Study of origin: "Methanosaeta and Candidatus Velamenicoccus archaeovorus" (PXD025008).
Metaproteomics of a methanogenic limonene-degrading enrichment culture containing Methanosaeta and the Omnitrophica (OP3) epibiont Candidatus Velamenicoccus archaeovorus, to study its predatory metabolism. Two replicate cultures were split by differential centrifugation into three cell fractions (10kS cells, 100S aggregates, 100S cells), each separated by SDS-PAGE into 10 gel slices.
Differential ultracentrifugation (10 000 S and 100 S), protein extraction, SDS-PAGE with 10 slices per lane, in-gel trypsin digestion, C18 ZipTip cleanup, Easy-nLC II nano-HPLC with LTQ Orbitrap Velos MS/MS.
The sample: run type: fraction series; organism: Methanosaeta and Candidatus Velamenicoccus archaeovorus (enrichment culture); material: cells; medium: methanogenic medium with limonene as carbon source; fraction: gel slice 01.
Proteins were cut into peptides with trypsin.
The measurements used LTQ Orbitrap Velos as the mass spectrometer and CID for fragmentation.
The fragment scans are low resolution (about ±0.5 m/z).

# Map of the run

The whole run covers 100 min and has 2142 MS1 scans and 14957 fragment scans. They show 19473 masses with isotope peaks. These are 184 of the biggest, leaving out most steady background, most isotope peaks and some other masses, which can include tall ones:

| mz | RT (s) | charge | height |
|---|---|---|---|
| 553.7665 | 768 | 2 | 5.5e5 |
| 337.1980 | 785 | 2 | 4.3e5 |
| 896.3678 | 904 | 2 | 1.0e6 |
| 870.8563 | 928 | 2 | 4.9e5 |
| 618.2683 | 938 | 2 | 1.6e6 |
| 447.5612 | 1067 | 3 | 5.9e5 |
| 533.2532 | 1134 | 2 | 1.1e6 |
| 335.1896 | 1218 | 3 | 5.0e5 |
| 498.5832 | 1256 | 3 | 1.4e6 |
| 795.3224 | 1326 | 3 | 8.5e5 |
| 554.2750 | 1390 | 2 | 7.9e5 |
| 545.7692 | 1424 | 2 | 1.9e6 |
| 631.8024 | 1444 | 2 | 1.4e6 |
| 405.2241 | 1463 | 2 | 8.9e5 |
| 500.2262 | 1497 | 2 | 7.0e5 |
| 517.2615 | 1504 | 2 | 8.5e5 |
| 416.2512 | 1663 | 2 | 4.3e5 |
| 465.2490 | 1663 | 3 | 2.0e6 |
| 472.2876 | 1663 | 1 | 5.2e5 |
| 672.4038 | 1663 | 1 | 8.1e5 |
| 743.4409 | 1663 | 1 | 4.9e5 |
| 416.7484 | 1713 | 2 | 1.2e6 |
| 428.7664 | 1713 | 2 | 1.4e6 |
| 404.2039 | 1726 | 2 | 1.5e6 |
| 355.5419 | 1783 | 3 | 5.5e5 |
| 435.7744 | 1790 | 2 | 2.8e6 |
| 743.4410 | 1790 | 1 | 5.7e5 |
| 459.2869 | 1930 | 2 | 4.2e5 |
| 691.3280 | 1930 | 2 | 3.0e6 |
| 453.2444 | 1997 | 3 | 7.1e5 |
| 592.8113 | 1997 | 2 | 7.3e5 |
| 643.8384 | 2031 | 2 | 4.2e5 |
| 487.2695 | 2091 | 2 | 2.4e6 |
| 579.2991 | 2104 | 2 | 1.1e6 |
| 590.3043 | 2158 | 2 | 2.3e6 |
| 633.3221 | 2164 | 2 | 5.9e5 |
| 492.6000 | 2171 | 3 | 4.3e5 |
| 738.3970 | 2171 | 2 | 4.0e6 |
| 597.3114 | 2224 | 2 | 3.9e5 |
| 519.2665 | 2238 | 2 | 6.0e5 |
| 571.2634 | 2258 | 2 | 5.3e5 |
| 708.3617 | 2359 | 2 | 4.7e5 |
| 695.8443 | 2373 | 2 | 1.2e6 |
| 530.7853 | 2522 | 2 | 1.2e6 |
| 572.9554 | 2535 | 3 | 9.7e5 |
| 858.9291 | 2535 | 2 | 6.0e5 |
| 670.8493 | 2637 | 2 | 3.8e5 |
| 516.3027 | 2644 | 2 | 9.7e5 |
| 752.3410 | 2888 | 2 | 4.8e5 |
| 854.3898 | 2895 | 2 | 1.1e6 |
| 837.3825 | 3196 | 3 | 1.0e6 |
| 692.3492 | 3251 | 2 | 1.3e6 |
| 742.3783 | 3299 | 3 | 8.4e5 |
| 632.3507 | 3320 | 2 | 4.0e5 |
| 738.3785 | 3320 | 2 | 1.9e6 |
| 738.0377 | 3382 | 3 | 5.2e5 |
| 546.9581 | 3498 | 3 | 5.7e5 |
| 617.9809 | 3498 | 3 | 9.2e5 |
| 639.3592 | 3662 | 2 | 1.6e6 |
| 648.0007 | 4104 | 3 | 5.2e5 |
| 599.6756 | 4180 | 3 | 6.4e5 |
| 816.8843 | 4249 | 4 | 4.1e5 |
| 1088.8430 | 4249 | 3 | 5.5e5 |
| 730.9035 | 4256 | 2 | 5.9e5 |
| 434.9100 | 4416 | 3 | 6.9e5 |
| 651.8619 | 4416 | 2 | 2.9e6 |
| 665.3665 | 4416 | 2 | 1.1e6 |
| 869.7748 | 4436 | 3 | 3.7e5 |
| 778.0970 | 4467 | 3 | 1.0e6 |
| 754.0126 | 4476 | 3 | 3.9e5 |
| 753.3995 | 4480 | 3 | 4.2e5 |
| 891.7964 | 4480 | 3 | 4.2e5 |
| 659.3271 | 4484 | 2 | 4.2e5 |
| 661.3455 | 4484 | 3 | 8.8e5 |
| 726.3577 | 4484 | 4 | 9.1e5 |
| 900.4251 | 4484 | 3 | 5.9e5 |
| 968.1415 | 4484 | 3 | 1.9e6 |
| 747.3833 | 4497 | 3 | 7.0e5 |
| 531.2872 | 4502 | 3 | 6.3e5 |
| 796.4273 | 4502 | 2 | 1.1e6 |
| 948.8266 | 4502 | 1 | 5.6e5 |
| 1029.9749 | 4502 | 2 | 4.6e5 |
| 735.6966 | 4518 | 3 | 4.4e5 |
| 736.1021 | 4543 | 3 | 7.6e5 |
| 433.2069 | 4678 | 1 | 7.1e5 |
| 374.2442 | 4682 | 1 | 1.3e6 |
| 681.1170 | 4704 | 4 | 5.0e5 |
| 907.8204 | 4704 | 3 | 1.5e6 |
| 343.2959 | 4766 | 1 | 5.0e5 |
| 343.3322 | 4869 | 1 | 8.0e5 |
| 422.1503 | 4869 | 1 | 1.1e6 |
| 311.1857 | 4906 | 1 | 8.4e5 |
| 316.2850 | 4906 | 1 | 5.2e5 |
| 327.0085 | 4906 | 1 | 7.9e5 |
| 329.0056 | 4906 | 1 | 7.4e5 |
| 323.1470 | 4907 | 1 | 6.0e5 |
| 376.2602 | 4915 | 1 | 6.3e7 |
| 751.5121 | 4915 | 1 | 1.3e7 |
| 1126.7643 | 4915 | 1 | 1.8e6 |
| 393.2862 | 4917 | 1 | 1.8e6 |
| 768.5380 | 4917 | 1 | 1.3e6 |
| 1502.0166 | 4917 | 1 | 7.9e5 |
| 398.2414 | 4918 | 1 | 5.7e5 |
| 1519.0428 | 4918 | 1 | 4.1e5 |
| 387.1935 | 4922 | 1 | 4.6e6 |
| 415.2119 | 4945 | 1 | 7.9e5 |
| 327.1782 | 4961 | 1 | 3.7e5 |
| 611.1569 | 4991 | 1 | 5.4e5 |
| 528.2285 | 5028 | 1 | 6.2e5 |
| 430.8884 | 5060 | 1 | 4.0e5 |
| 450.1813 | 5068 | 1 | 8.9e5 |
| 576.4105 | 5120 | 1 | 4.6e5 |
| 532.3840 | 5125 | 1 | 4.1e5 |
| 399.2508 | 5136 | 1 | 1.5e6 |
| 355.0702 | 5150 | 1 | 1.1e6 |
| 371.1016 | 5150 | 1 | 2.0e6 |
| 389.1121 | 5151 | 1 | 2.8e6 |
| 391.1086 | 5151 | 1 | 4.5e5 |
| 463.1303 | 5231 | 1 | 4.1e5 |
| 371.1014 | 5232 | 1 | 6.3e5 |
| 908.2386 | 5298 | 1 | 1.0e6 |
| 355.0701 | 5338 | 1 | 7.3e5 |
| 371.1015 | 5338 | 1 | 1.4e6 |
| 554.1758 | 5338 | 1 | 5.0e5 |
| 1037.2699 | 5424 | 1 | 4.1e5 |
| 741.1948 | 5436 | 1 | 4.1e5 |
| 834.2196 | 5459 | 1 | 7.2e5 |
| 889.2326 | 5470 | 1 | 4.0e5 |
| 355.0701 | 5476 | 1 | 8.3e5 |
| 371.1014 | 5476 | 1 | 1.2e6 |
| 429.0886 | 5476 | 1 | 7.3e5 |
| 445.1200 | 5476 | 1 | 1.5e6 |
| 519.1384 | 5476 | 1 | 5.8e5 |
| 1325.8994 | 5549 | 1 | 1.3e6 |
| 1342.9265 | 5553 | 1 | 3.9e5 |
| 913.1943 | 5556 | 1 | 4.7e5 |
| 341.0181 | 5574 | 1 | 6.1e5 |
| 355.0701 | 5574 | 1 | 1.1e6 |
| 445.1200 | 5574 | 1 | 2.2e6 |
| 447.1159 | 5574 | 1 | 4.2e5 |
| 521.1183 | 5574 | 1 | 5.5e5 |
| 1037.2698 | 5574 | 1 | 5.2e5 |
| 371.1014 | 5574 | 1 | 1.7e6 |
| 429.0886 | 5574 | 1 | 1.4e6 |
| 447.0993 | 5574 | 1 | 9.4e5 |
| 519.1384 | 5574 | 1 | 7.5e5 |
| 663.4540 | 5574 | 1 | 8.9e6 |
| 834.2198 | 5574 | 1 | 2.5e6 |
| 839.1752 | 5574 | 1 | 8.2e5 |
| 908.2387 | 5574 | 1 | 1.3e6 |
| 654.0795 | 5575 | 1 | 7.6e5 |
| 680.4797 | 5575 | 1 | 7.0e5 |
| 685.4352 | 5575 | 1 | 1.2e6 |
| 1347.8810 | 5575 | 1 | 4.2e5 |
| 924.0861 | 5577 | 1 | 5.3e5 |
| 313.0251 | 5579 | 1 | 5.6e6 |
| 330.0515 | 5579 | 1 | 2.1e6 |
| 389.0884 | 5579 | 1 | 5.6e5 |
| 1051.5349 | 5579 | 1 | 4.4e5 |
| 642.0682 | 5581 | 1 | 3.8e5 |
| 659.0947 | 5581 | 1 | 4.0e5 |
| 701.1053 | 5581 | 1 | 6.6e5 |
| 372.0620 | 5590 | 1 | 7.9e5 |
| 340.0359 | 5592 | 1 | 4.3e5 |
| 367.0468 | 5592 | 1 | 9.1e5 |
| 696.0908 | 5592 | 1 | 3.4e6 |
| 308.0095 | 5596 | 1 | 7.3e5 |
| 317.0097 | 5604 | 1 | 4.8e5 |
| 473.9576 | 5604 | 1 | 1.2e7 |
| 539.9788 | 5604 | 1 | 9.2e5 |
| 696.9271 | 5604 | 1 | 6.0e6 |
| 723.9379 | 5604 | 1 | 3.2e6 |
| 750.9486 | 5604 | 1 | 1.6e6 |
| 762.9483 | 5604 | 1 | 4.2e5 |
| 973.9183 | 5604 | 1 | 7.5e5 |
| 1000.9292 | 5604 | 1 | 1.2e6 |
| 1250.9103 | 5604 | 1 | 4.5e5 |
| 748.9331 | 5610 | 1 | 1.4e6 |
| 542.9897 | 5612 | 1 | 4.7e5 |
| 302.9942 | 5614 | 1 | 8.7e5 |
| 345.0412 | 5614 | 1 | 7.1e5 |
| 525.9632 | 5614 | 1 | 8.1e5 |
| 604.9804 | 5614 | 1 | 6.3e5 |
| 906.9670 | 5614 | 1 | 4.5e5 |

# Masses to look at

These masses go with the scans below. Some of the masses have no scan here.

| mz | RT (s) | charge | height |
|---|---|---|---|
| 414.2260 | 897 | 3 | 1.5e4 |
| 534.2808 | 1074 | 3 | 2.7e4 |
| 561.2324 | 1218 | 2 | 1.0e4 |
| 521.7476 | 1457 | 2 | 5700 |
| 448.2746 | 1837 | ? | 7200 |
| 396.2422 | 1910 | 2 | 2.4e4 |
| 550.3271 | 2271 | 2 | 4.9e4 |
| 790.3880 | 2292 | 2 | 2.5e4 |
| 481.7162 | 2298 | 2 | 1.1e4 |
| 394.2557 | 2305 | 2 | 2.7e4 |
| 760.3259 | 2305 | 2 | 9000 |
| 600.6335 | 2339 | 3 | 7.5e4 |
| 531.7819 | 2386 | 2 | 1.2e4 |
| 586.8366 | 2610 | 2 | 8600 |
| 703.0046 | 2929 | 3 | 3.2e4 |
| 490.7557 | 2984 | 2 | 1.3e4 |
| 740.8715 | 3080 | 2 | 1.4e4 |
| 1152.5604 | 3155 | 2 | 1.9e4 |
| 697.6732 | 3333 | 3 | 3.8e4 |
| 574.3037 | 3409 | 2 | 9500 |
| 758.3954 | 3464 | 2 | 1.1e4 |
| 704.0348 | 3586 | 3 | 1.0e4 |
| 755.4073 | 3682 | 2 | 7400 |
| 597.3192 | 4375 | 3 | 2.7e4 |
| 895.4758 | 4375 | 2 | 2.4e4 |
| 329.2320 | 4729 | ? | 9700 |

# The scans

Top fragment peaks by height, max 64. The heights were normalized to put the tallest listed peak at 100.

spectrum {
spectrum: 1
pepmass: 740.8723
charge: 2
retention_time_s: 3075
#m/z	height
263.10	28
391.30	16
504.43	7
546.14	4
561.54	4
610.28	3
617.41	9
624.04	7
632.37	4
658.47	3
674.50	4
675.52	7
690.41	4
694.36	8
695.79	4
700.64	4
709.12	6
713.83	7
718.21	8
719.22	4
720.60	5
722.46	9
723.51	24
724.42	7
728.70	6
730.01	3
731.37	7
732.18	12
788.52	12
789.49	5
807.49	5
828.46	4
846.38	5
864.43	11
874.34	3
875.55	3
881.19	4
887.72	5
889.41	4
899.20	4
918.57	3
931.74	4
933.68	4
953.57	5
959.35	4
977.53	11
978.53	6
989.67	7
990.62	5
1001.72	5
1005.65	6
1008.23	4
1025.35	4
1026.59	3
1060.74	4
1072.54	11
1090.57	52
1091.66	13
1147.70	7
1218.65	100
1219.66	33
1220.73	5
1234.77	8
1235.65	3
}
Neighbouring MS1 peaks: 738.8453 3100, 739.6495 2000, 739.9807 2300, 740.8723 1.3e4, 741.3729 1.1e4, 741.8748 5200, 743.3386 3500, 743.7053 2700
Peak annotations: y_2 at 263.10 | y_3 at 391.30 | y_4 at 504.43 | y_5 at 617.41 | p-H2O++ at 732.18 | b_9-H2O at 846.38 | b_9 at 864.43 | b_10 at 977.53 | b_10 iso1 at 978.53 | y_9 at 989.67 | y_9 iso1 at 990.62 | y_10 at 1060.74 | b_11-H2O at 1072.54 | b_11 at 1090.57 | b_11 iso1 at 1091.66 | y_11 at 1147.70 | b_12 at 1218.65 | b_12 iso1 at 1219.66 | y_12 at 1234.77 | y_12 iso1 at 1235.65
Potential peptides:
1. M[+15.9949]VSSADEGAILKPF (confidence 98%)

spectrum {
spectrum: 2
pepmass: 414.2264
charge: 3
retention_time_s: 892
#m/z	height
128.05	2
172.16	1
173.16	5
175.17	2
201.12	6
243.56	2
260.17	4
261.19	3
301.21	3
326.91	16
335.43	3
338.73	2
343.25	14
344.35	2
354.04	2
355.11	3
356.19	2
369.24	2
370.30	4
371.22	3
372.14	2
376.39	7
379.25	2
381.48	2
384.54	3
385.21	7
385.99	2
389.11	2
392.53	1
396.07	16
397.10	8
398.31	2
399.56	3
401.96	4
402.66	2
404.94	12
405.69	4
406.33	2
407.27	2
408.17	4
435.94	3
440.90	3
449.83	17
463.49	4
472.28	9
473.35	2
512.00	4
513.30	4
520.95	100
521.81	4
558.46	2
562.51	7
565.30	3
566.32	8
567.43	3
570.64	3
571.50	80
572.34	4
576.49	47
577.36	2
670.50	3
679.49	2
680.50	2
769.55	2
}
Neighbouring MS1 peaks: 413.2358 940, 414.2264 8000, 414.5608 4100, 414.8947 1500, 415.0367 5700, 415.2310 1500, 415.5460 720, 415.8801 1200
Peak annotations: a_2 at 173.16 | y_1 at 175.17 | b_2 at 201.12 | b_6-H2O++ at 326.91 | y_3 at 343.25 | b_8++ at 449.83 | y_8++ at 463.49 | y_4 or b_4 at 472.28 | y_9++ at 520.95 | y_10++ at 571.50 | b_6 at 670.50
Potential peptides:
1. VTDRPTVEPAR (confidence 99%)

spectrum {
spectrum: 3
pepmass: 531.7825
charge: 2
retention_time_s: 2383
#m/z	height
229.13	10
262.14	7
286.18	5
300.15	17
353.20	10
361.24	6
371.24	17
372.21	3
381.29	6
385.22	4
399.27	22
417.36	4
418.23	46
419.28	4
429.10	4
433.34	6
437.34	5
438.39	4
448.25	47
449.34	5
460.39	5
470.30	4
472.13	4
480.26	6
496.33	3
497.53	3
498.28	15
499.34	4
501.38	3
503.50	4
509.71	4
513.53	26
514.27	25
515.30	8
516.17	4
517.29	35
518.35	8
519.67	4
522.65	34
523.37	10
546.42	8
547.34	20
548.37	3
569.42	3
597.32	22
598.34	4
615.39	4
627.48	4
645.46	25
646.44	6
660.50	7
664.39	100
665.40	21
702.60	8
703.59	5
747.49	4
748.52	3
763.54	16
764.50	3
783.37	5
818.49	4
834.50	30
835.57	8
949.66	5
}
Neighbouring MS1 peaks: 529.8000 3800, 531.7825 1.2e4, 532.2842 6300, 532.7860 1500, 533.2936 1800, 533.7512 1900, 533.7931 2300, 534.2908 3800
Peak annotations: b_2 at 229.13 | b_3 at 300.15 | y_3 at 361.24 | a_4 at 371.24 | b_4-H2O at 381.29 | b_4 at 399.27 | y_4 at 418.23 | y_4 iso1 at 419.28 | y_5 at 517.29 | y_5 iso1 at 518.35 | p-H2O++ at 522.65 | b_5 at 546.42 | b_6-H2O at 627.48 | b_6 at 645.46 | y_6 at 664.39 | y_6 iso1 at 665.40 | y_7 at 763.54 | y_7 iso1 at 764.50 | y_8 at 834.50 | y_8 iso1 at 835.57 | y_9 at 949.66
Potential peptides:
1. IDAVFVGADR (confidence 99%)

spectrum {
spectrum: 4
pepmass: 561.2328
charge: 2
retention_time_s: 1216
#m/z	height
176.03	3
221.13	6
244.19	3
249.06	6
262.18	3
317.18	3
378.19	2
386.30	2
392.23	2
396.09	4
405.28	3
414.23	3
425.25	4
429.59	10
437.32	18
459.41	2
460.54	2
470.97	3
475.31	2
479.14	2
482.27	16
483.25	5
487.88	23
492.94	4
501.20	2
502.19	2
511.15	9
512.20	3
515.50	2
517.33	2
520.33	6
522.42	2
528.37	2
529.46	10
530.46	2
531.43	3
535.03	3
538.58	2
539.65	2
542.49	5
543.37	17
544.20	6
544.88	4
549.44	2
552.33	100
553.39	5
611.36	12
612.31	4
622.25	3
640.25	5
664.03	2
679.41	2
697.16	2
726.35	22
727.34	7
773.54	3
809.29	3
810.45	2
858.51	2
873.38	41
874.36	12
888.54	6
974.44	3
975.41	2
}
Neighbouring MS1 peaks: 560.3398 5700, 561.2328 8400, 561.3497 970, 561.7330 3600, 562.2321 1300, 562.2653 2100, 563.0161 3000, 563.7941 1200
Peak annotations: a_2 at 221.13 | y_2-H2O at 244.19 | b_2 at 249.06 | y_2 at 262.18 | b_3-H2O at 378.19 | y_3 at 425.25 | y_7++ at 437.32 | y_4 at 482.27 | y_8++ at 487.88 | b_4 at 511.15 | b_4 iso1 at 512.20 | p-H2O++ at 552.33 | y_5 at 611.36 | b_5-H2O at 622.25 | b_5 at 640.25 | y_6 at 726.35 | y_6 iso1 at 727.34 | y_7 at 873.38 | y_7 iso1 at 874.36 | y_8 at 974.44 | y_8 iso1 at 975.41
Potential peptides:
1. FTM[+15.9949]DEGYSR (confidence 99%)

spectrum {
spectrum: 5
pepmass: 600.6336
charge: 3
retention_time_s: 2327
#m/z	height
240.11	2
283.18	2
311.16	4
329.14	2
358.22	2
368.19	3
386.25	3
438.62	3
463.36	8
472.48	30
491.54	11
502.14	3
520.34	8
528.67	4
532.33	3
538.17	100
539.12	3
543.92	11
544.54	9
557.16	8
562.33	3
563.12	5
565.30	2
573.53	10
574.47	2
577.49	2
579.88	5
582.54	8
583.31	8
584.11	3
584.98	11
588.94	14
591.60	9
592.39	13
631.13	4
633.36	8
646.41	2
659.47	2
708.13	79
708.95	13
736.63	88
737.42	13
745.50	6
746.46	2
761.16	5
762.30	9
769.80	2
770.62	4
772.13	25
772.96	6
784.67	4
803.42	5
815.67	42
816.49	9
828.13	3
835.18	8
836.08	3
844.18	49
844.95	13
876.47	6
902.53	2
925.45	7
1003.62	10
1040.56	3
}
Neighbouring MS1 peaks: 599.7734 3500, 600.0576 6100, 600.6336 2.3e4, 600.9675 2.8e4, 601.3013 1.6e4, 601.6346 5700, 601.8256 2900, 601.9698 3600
Peak annotations: b_3-H2O at 240.11 | b_4-H2O at 311.16 | b_4 at 329.14 | b_5-H2O at 368.19 | b_5 at 386.25 | y_12+++ at 472.48 | y_13+++ at 491.54 | y_15-H2O+++ at 538.17 | y_9++ at 573.53 | y_12++ at 708.13 | y_13++ at 736.63 | y_14++ at 772.13 | y_15++ at 815.67 | y_16++ at 844.18
Potential peptides:
1. IGSAGPGDLNELERESR (confidence 99%)

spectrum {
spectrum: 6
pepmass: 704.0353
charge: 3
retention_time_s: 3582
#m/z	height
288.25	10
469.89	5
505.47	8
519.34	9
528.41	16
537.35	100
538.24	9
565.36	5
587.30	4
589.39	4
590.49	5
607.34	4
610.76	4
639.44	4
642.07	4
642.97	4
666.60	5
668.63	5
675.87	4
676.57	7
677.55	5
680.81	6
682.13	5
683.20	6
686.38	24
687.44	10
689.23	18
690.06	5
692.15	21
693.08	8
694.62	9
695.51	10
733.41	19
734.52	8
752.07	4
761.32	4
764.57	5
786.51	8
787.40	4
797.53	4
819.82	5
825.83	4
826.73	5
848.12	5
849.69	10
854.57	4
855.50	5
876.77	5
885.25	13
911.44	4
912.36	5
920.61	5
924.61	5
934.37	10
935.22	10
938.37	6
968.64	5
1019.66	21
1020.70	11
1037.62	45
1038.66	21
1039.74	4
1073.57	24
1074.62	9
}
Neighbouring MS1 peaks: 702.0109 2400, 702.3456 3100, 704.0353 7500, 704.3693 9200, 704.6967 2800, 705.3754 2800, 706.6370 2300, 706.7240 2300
Peak annotations: y_2 at 288.25 | b_10++ at 519.34 | y_11-H2O++ at 528.41 | y_11++ at 537.35 | b_6-H2O at 565.36 | y_5 at 589.39 | b_14++ at 689.23 | y_7 at 733.41 | y_7 iso1 at 734.52 | y_15++ at 764.57 | y_17++ at 849.69 | b_18++ at 854.57 | y_18++ at 885.25 | b_9-H2O at 920.61 | y_19++ at 934.37 | b_20++ at 968.64 | b_10-H2O at 1019.66 | b_10-H2O iso1 at 1020.70 | b_10 at 1037.62 | b_10 iso1 at 1038.66 | y_11 at 1073.57 | y_11 iso1 at 1074.62
Potential peptides:
1. ELVAGLFHAVPSGVGSEGDIR (confidence 99%)

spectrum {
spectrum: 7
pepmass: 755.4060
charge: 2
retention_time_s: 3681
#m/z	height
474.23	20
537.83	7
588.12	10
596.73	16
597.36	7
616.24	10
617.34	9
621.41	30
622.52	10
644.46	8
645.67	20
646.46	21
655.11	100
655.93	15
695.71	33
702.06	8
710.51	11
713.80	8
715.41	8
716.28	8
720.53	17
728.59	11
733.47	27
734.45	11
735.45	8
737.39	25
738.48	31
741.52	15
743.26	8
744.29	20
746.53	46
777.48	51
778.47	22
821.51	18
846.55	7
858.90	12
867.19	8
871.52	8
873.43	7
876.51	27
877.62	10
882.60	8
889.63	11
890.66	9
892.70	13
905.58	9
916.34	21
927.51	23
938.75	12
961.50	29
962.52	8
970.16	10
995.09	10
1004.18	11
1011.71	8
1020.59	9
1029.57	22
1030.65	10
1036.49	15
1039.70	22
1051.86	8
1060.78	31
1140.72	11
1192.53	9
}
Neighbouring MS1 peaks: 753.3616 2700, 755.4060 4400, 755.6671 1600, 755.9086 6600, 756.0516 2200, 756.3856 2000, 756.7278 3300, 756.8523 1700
Peak annotations: y_4 at 474.23 | y_11-H2O++ at 597.36 | b_6-H2O at 616.24 | y_5 at 621.41 | y_5 iso1 at 622.52 | y_12++ at 655.11 | b_7-H2O at 715.41 | b_7-NH3 at 716.28 | y_6 at 720.53 | b_7 at 733.47 | b_7 iso1 at 734.45 | p-H2O++ at 746.53 | y_7 at 777.48 | y_7 iso1 at 778.47 | b_9-H2O at 871.52 | y_8 at 876.51 | y_8 iso1 at 877.62 | b_9 at 889.63 | b_10 at 1036.49 | y_9 at 1039.70 | y_10 at 1140.72
Potential peptides:
1. SNPATYVGVFSVIR (confidence 99%)

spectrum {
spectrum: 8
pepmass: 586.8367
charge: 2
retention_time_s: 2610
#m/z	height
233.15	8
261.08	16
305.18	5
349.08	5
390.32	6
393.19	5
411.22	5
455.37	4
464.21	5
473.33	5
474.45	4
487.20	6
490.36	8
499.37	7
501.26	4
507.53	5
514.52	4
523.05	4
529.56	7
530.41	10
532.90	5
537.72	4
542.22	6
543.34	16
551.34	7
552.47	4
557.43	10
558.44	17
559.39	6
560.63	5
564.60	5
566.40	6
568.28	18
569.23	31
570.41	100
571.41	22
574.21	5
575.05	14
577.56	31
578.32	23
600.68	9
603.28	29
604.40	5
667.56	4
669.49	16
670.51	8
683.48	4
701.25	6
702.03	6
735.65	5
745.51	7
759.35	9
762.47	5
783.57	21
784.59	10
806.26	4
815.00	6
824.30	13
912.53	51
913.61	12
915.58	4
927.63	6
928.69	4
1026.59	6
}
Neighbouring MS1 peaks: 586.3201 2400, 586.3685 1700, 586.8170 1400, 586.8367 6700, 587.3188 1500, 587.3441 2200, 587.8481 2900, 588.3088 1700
Peak annotations: a_2 at 233.15 | b_2 at 261.08 | b_3 at 390.32 | y_5-H2O at 455.37 | y_5 at 473.33 | b_4-NH3 at 487.20 | y_10++ at 530.41 | y_6 at 570.41 | y_6 iso1 at 571.41 | p-H2O++ at 577.56 | b_5 at 603.28 | b_5 iso1 at 604.40 | y_7 at 669.49 | y_7 iso1 at 670.51 | y_8 at 783.57 | y_8 iso1 at 784.59 | y_9 at 912.53 | y_9 iso1 at 913.61 | b_9 at 927.63 | b_9 iso1 at 928.69 | b_10 at 1026.59
Potential peptides:
1. IFENVPGAVVK (confidence 99%)

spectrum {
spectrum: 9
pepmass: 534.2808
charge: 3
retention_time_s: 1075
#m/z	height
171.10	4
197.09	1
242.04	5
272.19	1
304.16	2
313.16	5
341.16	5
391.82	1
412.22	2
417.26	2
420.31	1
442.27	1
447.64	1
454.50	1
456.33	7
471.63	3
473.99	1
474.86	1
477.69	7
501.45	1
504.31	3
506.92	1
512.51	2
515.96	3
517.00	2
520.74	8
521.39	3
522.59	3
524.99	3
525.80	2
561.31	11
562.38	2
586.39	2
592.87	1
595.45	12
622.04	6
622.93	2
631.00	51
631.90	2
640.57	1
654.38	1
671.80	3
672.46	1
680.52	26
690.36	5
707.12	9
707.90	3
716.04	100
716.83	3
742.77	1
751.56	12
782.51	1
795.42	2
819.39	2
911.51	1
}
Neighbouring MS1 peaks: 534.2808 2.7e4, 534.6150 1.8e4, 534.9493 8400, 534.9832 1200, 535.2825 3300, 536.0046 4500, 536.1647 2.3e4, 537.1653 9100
Peak annotations: b_2 at 171.10 | b_3 at 242.04 | b_4 at 341.16 | b_5 at 412.22 | b_9++ at 456.33 | y_4 at 504.31 | b_10++ at 520.74 | y_5 at 561.31 | y_5 iso1 at 562.38 | y_10++ at 595.45 | y_11++ at 631.00 | b_7 at 654.38 | y_12++ at 680.52 | y_6 at 690.36 | y_13-H2O++ at 707.12 | y_13++ at 716.04 | y_14++ at 751.56 | y_7 at 819.39 | b_9 at 911.51
Potential peptides:
1. VAAVANKQEEGSLER (confidence 99%)

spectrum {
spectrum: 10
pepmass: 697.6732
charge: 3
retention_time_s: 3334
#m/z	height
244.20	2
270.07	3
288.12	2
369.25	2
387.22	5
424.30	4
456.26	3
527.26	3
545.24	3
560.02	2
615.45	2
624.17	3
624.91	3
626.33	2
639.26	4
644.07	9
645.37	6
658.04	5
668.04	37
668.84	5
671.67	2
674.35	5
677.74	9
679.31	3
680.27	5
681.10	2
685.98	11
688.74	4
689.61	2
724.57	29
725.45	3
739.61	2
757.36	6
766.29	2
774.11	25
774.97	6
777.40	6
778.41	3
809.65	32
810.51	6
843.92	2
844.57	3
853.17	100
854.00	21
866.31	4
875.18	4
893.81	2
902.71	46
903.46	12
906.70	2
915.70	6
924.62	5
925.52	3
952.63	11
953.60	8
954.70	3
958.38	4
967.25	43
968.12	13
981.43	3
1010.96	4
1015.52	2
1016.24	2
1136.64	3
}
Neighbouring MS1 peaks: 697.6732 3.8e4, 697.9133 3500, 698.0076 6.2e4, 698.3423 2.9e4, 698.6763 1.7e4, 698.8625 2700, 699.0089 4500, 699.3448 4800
Peak annotations: y_2 at 244.20 | b_3-H2O at 270.07 | b_3 at 288.12 | b_4-H2O at 369.25 | b_4 at 387.22 | b_5-H2O at 456.26 | b_6-H2O at 527.26 | b_6 at 545.24 | b_7-H2O at 626.33 | b_7 at 644.07 | b_13++ at 658.04 | y_12++ at 668.04 | y_13++ at 724.57 | b_8 at 757.36 | y_14++ at 774.11 | y_7 at 777.40 | y_7 iso1 at 778.41 | y_15++ at 809.65 | y_16++ at 853.17 | y_17++ at 902.71 | y_18++ at 967.25 | y_9 at 981.43
Potential peptides:
1. ASEVSAVLSEHGFSEMSVPK (confidence 99%)

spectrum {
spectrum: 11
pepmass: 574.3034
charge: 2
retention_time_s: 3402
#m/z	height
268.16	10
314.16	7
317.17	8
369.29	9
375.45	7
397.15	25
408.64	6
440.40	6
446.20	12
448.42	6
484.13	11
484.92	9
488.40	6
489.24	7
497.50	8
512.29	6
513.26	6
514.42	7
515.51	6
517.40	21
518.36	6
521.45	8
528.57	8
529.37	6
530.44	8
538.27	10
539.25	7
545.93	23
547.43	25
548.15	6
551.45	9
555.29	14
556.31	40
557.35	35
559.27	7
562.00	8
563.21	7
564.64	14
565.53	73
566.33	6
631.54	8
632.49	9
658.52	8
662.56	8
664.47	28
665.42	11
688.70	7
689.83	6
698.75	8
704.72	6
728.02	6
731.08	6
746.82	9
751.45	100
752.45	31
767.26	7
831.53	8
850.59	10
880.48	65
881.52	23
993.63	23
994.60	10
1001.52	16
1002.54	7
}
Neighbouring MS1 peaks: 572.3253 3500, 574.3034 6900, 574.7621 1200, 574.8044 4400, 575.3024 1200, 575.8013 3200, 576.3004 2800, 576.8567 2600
Peak annotations: b_3 at 268.16 | y_3 at 317.17 | a_4 at 369.29 | b_4 at 397.15 | y_4 at 446.20 | b_5 at 484.13 | y_5 at 517.40 | y_5 iso1 at 518.36 | y_10++ at 545.93 | p-H2O++ at 565.53 | b_6 at 631.54 | y_6 at 664.47 | y_6 iso1 at 665.42 | y_7 at 751.45 | y_7 iso1 at 752.45 | b_8 at 831.53 | y_8 at 880.48 | y_8 iso1 at 881.52 | y_9 at 993.63 | y_9 iso1 at 994.60 | b_10 at 1001.52 | b_10 iso1 at 1002.54
Potential peptides:
1. GPLESFAEGLK (confidence 99%)

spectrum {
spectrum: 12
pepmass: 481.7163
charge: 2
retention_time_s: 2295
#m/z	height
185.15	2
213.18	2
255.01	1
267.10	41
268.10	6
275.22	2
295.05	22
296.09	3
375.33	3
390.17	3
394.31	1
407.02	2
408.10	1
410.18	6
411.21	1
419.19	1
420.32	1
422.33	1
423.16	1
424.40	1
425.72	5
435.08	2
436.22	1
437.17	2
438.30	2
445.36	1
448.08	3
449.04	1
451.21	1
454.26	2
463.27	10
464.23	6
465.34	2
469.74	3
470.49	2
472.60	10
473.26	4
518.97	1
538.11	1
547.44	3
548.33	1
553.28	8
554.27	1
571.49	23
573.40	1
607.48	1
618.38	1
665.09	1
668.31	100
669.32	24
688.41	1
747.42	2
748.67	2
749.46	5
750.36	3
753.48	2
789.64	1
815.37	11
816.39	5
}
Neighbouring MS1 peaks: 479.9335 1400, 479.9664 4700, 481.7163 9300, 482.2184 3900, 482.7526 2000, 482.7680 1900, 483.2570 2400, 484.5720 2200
Peak annotations: a_2 at 267.10 | y_3 at 275.22 | b_2 at 295.05 | y_4 at 390.17 | b_3 at 410.18 | b_3 iso1 at 411.21 | p-H2O++ at 472.60 | y_5 at 553.28 | y_5 iso1 at 554.27 | y_6 at 668.31 | y_6 iso1 at 669.32 | y_7 at 815.37
Potential peptides:
1. FFDYDGAK (confidence 99%)

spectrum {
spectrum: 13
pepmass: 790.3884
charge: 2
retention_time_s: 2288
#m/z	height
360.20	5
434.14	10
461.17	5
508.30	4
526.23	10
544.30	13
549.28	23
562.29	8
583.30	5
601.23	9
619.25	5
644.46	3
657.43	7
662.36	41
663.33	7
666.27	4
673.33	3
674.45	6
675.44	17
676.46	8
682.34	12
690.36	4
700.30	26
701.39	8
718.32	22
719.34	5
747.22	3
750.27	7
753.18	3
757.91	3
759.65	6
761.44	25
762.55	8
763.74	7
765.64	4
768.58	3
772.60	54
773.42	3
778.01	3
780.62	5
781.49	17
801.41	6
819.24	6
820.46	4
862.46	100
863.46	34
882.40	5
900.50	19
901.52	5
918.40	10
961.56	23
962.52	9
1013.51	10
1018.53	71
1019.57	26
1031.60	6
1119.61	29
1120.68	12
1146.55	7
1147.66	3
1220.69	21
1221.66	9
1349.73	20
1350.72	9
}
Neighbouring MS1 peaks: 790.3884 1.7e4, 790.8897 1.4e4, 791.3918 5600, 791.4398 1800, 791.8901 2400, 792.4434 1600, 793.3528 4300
Peak annotations: b_3 at 360.20 | y_4 at 434.14 | b_4 at 461.17 | b_5-H2O at 544.30 | y_5 at 549.28 | b_5 at 562.29 | b_6-H2O at 601.23 | b_6 at 619.25 | y_6 at 662.36 | y_6 iso1 at 663.33 | y_13++ at 675.44 | a_7 at 690.36 | b_7-H2O at 700.30 | b_7-H2O iso1 at 701.39 | b_7 at 718.32 | b_7 iso1 at 719.34 | y_7 at 761.44 | y_7 iso1 at 762.55 | p-H2O++ at 781.49 | b_8-H2O at 801.41 | b_8 at 819.24 | y_8 at 862.46 | y_8 iso1 at 863.46 | b_9-H2O at 900.50 | b_9-H2O iso1 at 901.52 | b_9 at 918.40 | y_9 at 961.56 | y_9 iso1 at 962.52 | b_10-H2O at 1013.51 | y_10 at 1018.53 | y_10 iso1 at 1019.57 | b_10 at 1031.60 | y_11 at 1119.61 | y_11 iso1 at 1120.68 | b_11 at 1146.55 | b_11 iso1 at 1147.66 | y_12 at 1220.69 | y_12 iso1 at 1221.66 | y_13 at 1349.73 | y_13 iso1 at 1350.72
Potential peptides:
1. TEETTGVTVLDSAEK (confidence 99%)

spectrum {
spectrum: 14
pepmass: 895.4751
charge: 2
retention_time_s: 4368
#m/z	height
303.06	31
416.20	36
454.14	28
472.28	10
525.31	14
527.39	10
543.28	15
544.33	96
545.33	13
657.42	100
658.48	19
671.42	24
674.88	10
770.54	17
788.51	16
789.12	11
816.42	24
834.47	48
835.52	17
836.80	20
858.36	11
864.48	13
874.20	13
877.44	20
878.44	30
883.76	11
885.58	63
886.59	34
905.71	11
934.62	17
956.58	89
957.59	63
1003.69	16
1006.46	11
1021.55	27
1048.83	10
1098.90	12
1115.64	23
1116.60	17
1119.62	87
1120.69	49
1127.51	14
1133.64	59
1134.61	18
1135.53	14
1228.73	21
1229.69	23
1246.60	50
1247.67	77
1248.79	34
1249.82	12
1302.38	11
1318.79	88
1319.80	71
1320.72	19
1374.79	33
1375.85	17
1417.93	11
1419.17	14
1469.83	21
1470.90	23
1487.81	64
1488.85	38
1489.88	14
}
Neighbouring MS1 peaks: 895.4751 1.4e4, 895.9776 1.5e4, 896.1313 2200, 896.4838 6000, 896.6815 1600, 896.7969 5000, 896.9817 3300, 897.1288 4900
Peak annotations: y_3 at 303.06 | y_4 at 416.20 | b_5 at 472.28 | b_6-H2O at 525.31 | y_5-NH3 at 527.39 | b_6 at 543.28 | y_5 at 544.33 | y_5 iso1 at 545.33 | y_6 at 657.42 | y_6 iso1 at 658.48 | b_7 at 671.42 | y_7 at 770.54 | y_15++ at 788.51 | b_8-H2O at 816.42 | b_8 at 834.47 | b_8 iso1 at 835.52 | a_9 at 877.44 | y_8 at 885.58 | y_9 at 956.58 | y_9 iso1 at 957.59 | b_11-H2O at 1115.64 | b_11-H2O iso1 at 1116.60 | y_10 at 1119.62 | y_10 iso1 at 1120.69 | b_11 at 1133.64 | b_11 iso1 at 1134.61 | b_12-H2O at 1228.73 | y_11-H2O or b_12-NH3 at 1229.69 | b_12 at 1246.60 | y_11 at 1247.67 | y_11 iso1 at 1248.79 | y_12 at 1318.79 | y_12 iso1 at 1319.80 | b_13 at 1374.79 | b_13 iso1 at 1375.85 | y_13 at 1417.93 | b_14-H2O at 1469.83 | b_14 at 1487.81 | b_14 iso1 at 1488.85
Potential peptides:
1. DVGTVAQYADILQIGAR (confidence 99%)

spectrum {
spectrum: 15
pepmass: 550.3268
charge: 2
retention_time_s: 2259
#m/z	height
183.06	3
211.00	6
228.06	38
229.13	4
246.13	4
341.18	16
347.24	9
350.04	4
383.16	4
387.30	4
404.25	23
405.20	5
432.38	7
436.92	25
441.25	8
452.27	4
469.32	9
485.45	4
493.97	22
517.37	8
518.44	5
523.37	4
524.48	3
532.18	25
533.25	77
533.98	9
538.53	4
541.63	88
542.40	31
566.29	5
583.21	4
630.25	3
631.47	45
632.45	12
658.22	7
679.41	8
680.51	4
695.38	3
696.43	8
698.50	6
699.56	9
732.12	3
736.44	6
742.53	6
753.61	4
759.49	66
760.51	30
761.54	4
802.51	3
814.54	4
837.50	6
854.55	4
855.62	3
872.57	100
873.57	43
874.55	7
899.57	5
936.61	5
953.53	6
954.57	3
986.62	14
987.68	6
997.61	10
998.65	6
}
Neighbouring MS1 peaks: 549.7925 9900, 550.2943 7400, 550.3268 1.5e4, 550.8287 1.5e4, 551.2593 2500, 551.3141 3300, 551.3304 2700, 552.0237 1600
Peak annotations: b_2 at 228.06 | b_3 at 341.18 | y_7++ at 436.92 | b_4-NH3 at 452.27 | b_4 at 469.32 | p-H2O++ at 541.63 | y_5 at 631.47 | y_5 iso1 at 632.45 | b_6-H2O at 679.41 | y_6-NH3 at 742.53 | y_6 at 759.49 | y_6 iso1 at 760.51 | y_7-H2O at 854.55 | y_7 at 872.57 | y_7 iso1 at 873.57
Potential peptides:
1. NLIKIDEVR (confidence 70%)

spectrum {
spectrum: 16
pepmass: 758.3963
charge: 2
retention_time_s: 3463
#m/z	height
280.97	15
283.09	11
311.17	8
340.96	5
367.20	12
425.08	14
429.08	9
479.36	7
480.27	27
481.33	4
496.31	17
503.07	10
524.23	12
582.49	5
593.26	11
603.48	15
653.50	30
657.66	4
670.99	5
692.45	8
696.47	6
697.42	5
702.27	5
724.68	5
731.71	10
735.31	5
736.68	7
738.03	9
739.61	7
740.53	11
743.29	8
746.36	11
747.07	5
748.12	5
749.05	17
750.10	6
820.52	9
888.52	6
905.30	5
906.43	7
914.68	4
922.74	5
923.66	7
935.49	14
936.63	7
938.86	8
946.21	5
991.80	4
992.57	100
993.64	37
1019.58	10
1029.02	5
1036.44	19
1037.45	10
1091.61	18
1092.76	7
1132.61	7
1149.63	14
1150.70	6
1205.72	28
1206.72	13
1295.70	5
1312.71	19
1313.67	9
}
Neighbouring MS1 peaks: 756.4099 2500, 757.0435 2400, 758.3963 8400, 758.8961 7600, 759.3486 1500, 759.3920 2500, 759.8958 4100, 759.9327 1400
Peak annotations: a_2 at 283.09 | b_2 at 311.17 | y_3 at 367.20 | b_3 at 425.08 | y_4 at 480.27 | y_4 iso1 at 481.33 | a_4 at 496.31 | b_4 at 524.23 | y_5 at 593.26 | y_11++ at 603.48 | y_6 at 692.45 | y_7 at 820.52 | b_8-NH3 at 906.43 | y_8 at 935.49 | y_8 iso1 at 936.63 | y_9 at 992.57 | y_9 iso1 at 993.64 | b_9 at 1036.44 | b_9 iso1 at 1037.45 | y_10 at 1091.61 | y_10 iso1 at 1092.76 | b_10-NH3 at 1132.61 | b_10 at 1149.63 | b_10 iso1 at 1150.70 | y_11 at 1205.72 | y_11 iso1 at 1206.72 | b_11-NH3 at 1295.70 | b_11 at 1312.71 | b_11 iso1 at 1313.67
Potential peptides:
1. YFNVGDQVILYGK (confidence 99%)

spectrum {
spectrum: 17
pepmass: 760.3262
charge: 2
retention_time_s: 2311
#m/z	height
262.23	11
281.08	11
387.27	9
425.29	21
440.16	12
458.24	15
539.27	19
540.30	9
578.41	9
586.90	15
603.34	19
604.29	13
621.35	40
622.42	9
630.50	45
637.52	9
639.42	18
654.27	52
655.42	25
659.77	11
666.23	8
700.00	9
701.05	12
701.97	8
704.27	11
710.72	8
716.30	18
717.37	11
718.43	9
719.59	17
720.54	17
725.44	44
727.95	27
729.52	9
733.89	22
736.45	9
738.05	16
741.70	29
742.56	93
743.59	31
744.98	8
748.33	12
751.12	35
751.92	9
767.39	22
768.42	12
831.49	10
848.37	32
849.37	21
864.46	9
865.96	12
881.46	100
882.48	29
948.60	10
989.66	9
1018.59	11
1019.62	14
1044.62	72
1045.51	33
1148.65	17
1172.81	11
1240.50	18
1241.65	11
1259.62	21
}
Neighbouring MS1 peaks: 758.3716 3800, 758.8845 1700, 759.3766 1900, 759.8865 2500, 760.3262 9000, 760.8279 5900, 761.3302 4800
Peak annotations: y_2 at 262.23 | y_3 at 425.29 | b_4-H2O at 458.24 | y_4 at 539.27 | y_4 iso1 at 540.30 | y_9++ at 586.90 | b_5-H2O or y_10-H2O++ at 621.35 | y_10++ at 630.50 | b_5 at 639.42 | y_5 at 654.27 | y_5 iso1 at 655.42 | p-H2O++ at 751.12 | y_6 at 767.39 | y_6 iso1 at 768.42 | b_7-H2O at 848.37 | y_7-NH3 at 864.46 | y_7 at 881.46 | y_7 iso1 at 882.48 | y_8 at 1044.62 | y_8 iso1 at 1045.51 | b_10-H2O at 1240.50 | y_10 at 1259.62
Potential peptides:
1. EMSQYNLDNYSR (confidence 99%)

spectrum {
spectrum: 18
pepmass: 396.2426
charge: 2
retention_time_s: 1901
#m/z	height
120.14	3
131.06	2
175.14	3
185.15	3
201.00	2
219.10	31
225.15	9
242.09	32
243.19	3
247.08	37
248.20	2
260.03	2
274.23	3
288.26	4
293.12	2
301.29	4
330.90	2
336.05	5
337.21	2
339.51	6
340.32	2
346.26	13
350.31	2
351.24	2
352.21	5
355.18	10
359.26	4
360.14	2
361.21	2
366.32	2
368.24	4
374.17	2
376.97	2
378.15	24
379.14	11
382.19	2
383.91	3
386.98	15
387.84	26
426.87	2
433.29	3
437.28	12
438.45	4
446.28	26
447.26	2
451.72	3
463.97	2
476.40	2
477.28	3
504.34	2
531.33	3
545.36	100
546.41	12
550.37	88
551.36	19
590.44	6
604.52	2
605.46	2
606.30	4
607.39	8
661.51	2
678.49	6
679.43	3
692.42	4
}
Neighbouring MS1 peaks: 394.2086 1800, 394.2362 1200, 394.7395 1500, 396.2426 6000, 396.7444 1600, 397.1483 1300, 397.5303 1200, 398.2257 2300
Peak annotations: imm. F at 120.14 | y_1 at 175.14 | a_2 at 219.10 | b_2 at 247.08 | y_2 at 288.26 | b_3 at 346.26 | y_3 at 359.26 | b_4 at 433.29 | y_4 at 446.28 | y_4 iso1 at 447.26 | b_5 at 504.34 | y_5 at 545.36 | y_5 iso1 at 546.41 | y_6 at 692.42
Potential peptides:
1. VFVSALR (confidence 99%)

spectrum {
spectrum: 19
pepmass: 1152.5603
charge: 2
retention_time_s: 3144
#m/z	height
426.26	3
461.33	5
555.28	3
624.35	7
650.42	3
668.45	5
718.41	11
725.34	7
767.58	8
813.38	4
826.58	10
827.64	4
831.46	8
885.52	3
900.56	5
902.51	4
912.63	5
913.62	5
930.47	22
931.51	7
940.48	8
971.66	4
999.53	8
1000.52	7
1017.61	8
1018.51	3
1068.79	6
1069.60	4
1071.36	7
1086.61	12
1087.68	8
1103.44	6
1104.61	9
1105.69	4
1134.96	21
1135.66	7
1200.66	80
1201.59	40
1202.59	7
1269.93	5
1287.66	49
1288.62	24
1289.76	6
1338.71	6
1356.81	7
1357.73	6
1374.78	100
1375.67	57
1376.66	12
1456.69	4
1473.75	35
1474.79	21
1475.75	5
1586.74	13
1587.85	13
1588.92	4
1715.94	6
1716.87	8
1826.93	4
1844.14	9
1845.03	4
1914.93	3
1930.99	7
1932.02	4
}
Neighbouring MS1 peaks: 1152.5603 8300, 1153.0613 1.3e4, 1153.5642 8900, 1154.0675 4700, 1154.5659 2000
Peak annotations: y_5 at 624.35 | b_6 at 718.41 | y_6 at 725.34 | b_7-H2O at 813.38 | y_7 at 826.58 | y_7 iso1 at 827.64 | b_7 at 831.46 | a_8 at 902.51 | b_8-H2O at 912.63 | b_8-NH3 at 913.62 | b_8 at 930.47 | b_8 iso1 at 931.51 | y_8 at 940.48 | b_9-H2O at 999.53 | b_9 at 1017.61 | b_9 iso1 at 1018.51 | b_10-H2O at 1086.61 | y_9 at 1103.44 | b_10 at 1104.61 | b_10 iso1 at 1105.69 | y_10 at 1200.66 | y_11 at 1287.66 | y_11 iso1 at 1288.62 | y_12-H2O at 1356.81 | y_12 at 1374.78 | y_12 iso1 at 1375.67 | y_13-NH3 at 1456.69 | y_13 at 1473.75 | y_13 iso1 at 1474.79 | y_14 at 1586.74 | y_14 iso1 at 1587.85 | y_15 at 1715.94 | y_15 iso1 at 1716.87 | y_16 at 1844.14 | y_16 iso1 at 1845.03 | b_17 at 1914.93 | y_17 at 1930.99 | y_17 iso1 at 1932.02
Potential peptides:
1. YPLSQELVSSPYNTTYATNR (confidence 99%)

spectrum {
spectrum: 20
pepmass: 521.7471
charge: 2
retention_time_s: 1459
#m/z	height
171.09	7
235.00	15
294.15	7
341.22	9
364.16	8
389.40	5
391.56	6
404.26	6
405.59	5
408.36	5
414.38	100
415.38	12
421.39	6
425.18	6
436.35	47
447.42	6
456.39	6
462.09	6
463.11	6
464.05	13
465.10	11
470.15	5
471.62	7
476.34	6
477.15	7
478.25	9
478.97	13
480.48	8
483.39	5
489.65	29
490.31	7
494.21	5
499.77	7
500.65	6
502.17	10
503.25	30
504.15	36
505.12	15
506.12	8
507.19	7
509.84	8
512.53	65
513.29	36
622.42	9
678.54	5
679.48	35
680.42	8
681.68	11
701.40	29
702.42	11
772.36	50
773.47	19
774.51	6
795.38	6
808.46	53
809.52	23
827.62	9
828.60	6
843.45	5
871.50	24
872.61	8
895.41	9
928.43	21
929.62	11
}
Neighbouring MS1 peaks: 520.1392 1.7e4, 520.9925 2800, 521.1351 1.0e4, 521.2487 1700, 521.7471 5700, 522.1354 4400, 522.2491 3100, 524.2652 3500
Peak annotations: b_2 at 235.00 | y_2 at 294.15 | b_3 at 364.16 | b_4 at 421.39 | y_4 at 436.35 | y_9++ at 478.25 | b_5-H2O at 502.17 | p-H2O++ at 512.53 | y_6 at 622.42 | y_7 at 679.48 | y_7 iso1 at 680.42 | y_8 at 808.46 | y_8 iso1 at 809.52
Potential peptides:
1. SM[+15.9949]EGVSAAFK (confidence 99%)

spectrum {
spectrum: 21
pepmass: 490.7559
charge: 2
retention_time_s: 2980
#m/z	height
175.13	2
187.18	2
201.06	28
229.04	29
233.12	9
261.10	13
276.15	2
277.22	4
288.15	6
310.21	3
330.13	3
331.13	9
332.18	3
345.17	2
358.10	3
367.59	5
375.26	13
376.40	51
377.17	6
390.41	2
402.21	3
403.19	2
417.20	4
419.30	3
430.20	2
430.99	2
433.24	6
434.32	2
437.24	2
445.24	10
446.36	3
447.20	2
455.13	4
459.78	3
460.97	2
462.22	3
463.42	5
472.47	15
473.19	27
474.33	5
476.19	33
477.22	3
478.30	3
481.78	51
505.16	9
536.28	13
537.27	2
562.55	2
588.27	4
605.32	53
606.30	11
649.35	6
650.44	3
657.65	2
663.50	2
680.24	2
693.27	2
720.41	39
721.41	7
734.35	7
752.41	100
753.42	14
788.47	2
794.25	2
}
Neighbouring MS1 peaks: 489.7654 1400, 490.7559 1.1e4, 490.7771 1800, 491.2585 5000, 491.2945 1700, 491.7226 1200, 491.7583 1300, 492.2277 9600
Peak annotations: y_1 at 175.13 | a_2 at 201.06 | b_2 at 229.04 | y_2 at 288.15 | y_3 at 375.26 | y_4 at 476.19 | p-H2O++ at 481.78 | b_4 at 505.16 | y_5 at 605.32 | b_5 at 606.30 | b_6 at 693.27 | y_6-H2O at 734.35 | y_6 at 752.41 | y_6 iso1 at 753.42 | b_7-H2O at 788.47
Potential peptides:
1. DLFETSLR (confidence 99%)

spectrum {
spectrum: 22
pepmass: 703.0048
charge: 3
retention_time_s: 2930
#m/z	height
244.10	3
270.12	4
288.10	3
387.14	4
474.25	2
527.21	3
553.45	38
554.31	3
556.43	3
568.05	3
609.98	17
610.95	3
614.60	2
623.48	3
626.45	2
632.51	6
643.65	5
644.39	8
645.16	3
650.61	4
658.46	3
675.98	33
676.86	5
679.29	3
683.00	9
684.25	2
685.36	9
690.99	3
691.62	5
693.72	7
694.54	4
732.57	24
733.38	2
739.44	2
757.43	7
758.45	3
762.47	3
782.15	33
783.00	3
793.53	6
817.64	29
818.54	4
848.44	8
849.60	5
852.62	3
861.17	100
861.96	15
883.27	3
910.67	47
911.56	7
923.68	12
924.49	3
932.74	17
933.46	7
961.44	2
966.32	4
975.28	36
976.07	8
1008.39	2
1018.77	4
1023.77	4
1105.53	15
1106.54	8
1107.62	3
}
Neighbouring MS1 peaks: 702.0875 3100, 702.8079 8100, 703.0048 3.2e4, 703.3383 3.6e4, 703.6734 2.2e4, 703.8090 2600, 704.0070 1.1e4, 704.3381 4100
Compared with scan 10, this peptide measures about 15.99 Da heavier. Recurring here: scan 10's b_3, b_4, b_7, b_8 and y_2. Moved by the same mass, divided by the ion's charge: scan 10's y_7 to 793.53, y_12++ to 675.98, y_13++ to 732.57, y_14++ to 782.15, y_15++ to 817.64.
Peak annotations: y_2 at 244.10 | b_3-H2O at 270.12 | b_3 at 288.10 | b_4 at 387.14 | b_5 at 474.25 | y_10++ at 568.05 | b_7-H2O at 626.45 | y_11++ at 632.51 | b_7 at 644.39 | y_12++ at 675.98 | y_13++ at 732.57 | b_8-H2O at 739.44 | b_8 at 757.43 | b_8 iso1 at 758.45 | y_14++ at 782.15 | y_7 at 793.53 | y_15++ at 817.64 | y_16++ at 861.17 | y_17++ at 910.67 | b_18-H2O++ at 923.68 | b_18++ at 932.74 | y_18++ at 975.28 | y_19++ at 1018.77
Potential peptides:
1. ASEVSAVLSEHGFSEM[+15.9949]SVPK (confidence 99%)

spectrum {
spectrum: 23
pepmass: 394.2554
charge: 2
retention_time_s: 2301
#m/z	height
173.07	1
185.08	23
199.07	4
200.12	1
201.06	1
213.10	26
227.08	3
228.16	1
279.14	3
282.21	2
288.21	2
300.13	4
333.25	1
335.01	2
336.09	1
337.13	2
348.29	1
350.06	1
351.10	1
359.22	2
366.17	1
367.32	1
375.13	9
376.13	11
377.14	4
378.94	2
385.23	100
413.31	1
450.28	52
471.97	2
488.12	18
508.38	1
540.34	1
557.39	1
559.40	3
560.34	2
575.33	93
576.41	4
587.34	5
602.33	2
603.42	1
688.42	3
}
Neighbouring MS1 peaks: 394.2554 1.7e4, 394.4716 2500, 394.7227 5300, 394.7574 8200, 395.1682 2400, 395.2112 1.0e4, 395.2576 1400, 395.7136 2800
Peak annotations: a_2 at 185.08 | b_2 at 213.10 | y_5-H2O++ at 279.14 | b_3 at 300.13 | y_3 at 375.13 | p-H2O++ at 385.23 | y_4 at 488.12 | y_5 at 575.33 | y_5 iso1 at 576.41 | y_6 at 688.42
Potential peptides:
1. VLSLSIR (confidence 99%)

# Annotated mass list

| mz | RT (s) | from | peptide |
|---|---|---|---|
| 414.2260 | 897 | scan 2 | VTDRPTVEPAR |
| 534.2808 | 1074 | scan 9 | VAAVANKQEEGSLER |
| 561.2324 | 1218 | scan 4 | FTM[+15.9949]DEGYSR |
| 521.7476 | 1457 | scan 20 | SM[+15.9949]EGVSAAFK |
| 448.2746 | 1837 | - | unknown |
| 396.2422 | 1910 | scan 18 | VFVSALR |
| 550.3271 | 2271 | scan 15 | NLIKIDEVR (uncertain) |
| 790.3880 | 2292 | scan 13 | TEETTGVTVLDSAEK |
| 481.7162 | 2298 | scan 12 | FFDYDGAK |
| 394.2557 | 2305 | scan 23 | VLSLSIR |
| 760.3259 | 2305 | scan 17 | EMSQYNLDNYSR |
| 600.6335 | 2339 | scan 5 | IGSAGPGDLNELERESR |
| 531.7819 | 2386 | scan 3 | IDAVFVGADR |
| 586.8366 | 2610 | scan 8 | IFENVPGAVVK |
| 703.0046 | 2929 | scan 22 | ASEVSAVLSEHGFSEM[+15.9949]SVPK |
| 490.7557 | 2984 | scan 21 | DLFETSLR |
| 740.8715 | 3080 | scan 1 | M[+15.9949]VSSADEGAILKPF |
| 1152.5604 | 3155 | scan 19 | YPLSQELVSSPYNTTYATNR |
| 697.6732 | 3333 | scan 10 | ASEVSAVLSEHGFSEMSVPK |
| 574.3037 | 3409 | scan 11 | GPLESFAEGLK |
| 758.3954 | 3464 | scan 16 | YFNVGDQVILYGK |
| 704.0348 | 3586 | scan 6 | ELVAGLFHAVPSGVGSEGDIR |
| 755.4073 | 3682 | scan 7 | SNPATYVGVFSVIR |
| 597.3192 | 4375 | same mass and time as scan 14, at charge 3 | DVGTVAQYADILQIGAR |
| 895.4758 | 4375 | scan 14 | DVGTVAQYADILQIGAR |
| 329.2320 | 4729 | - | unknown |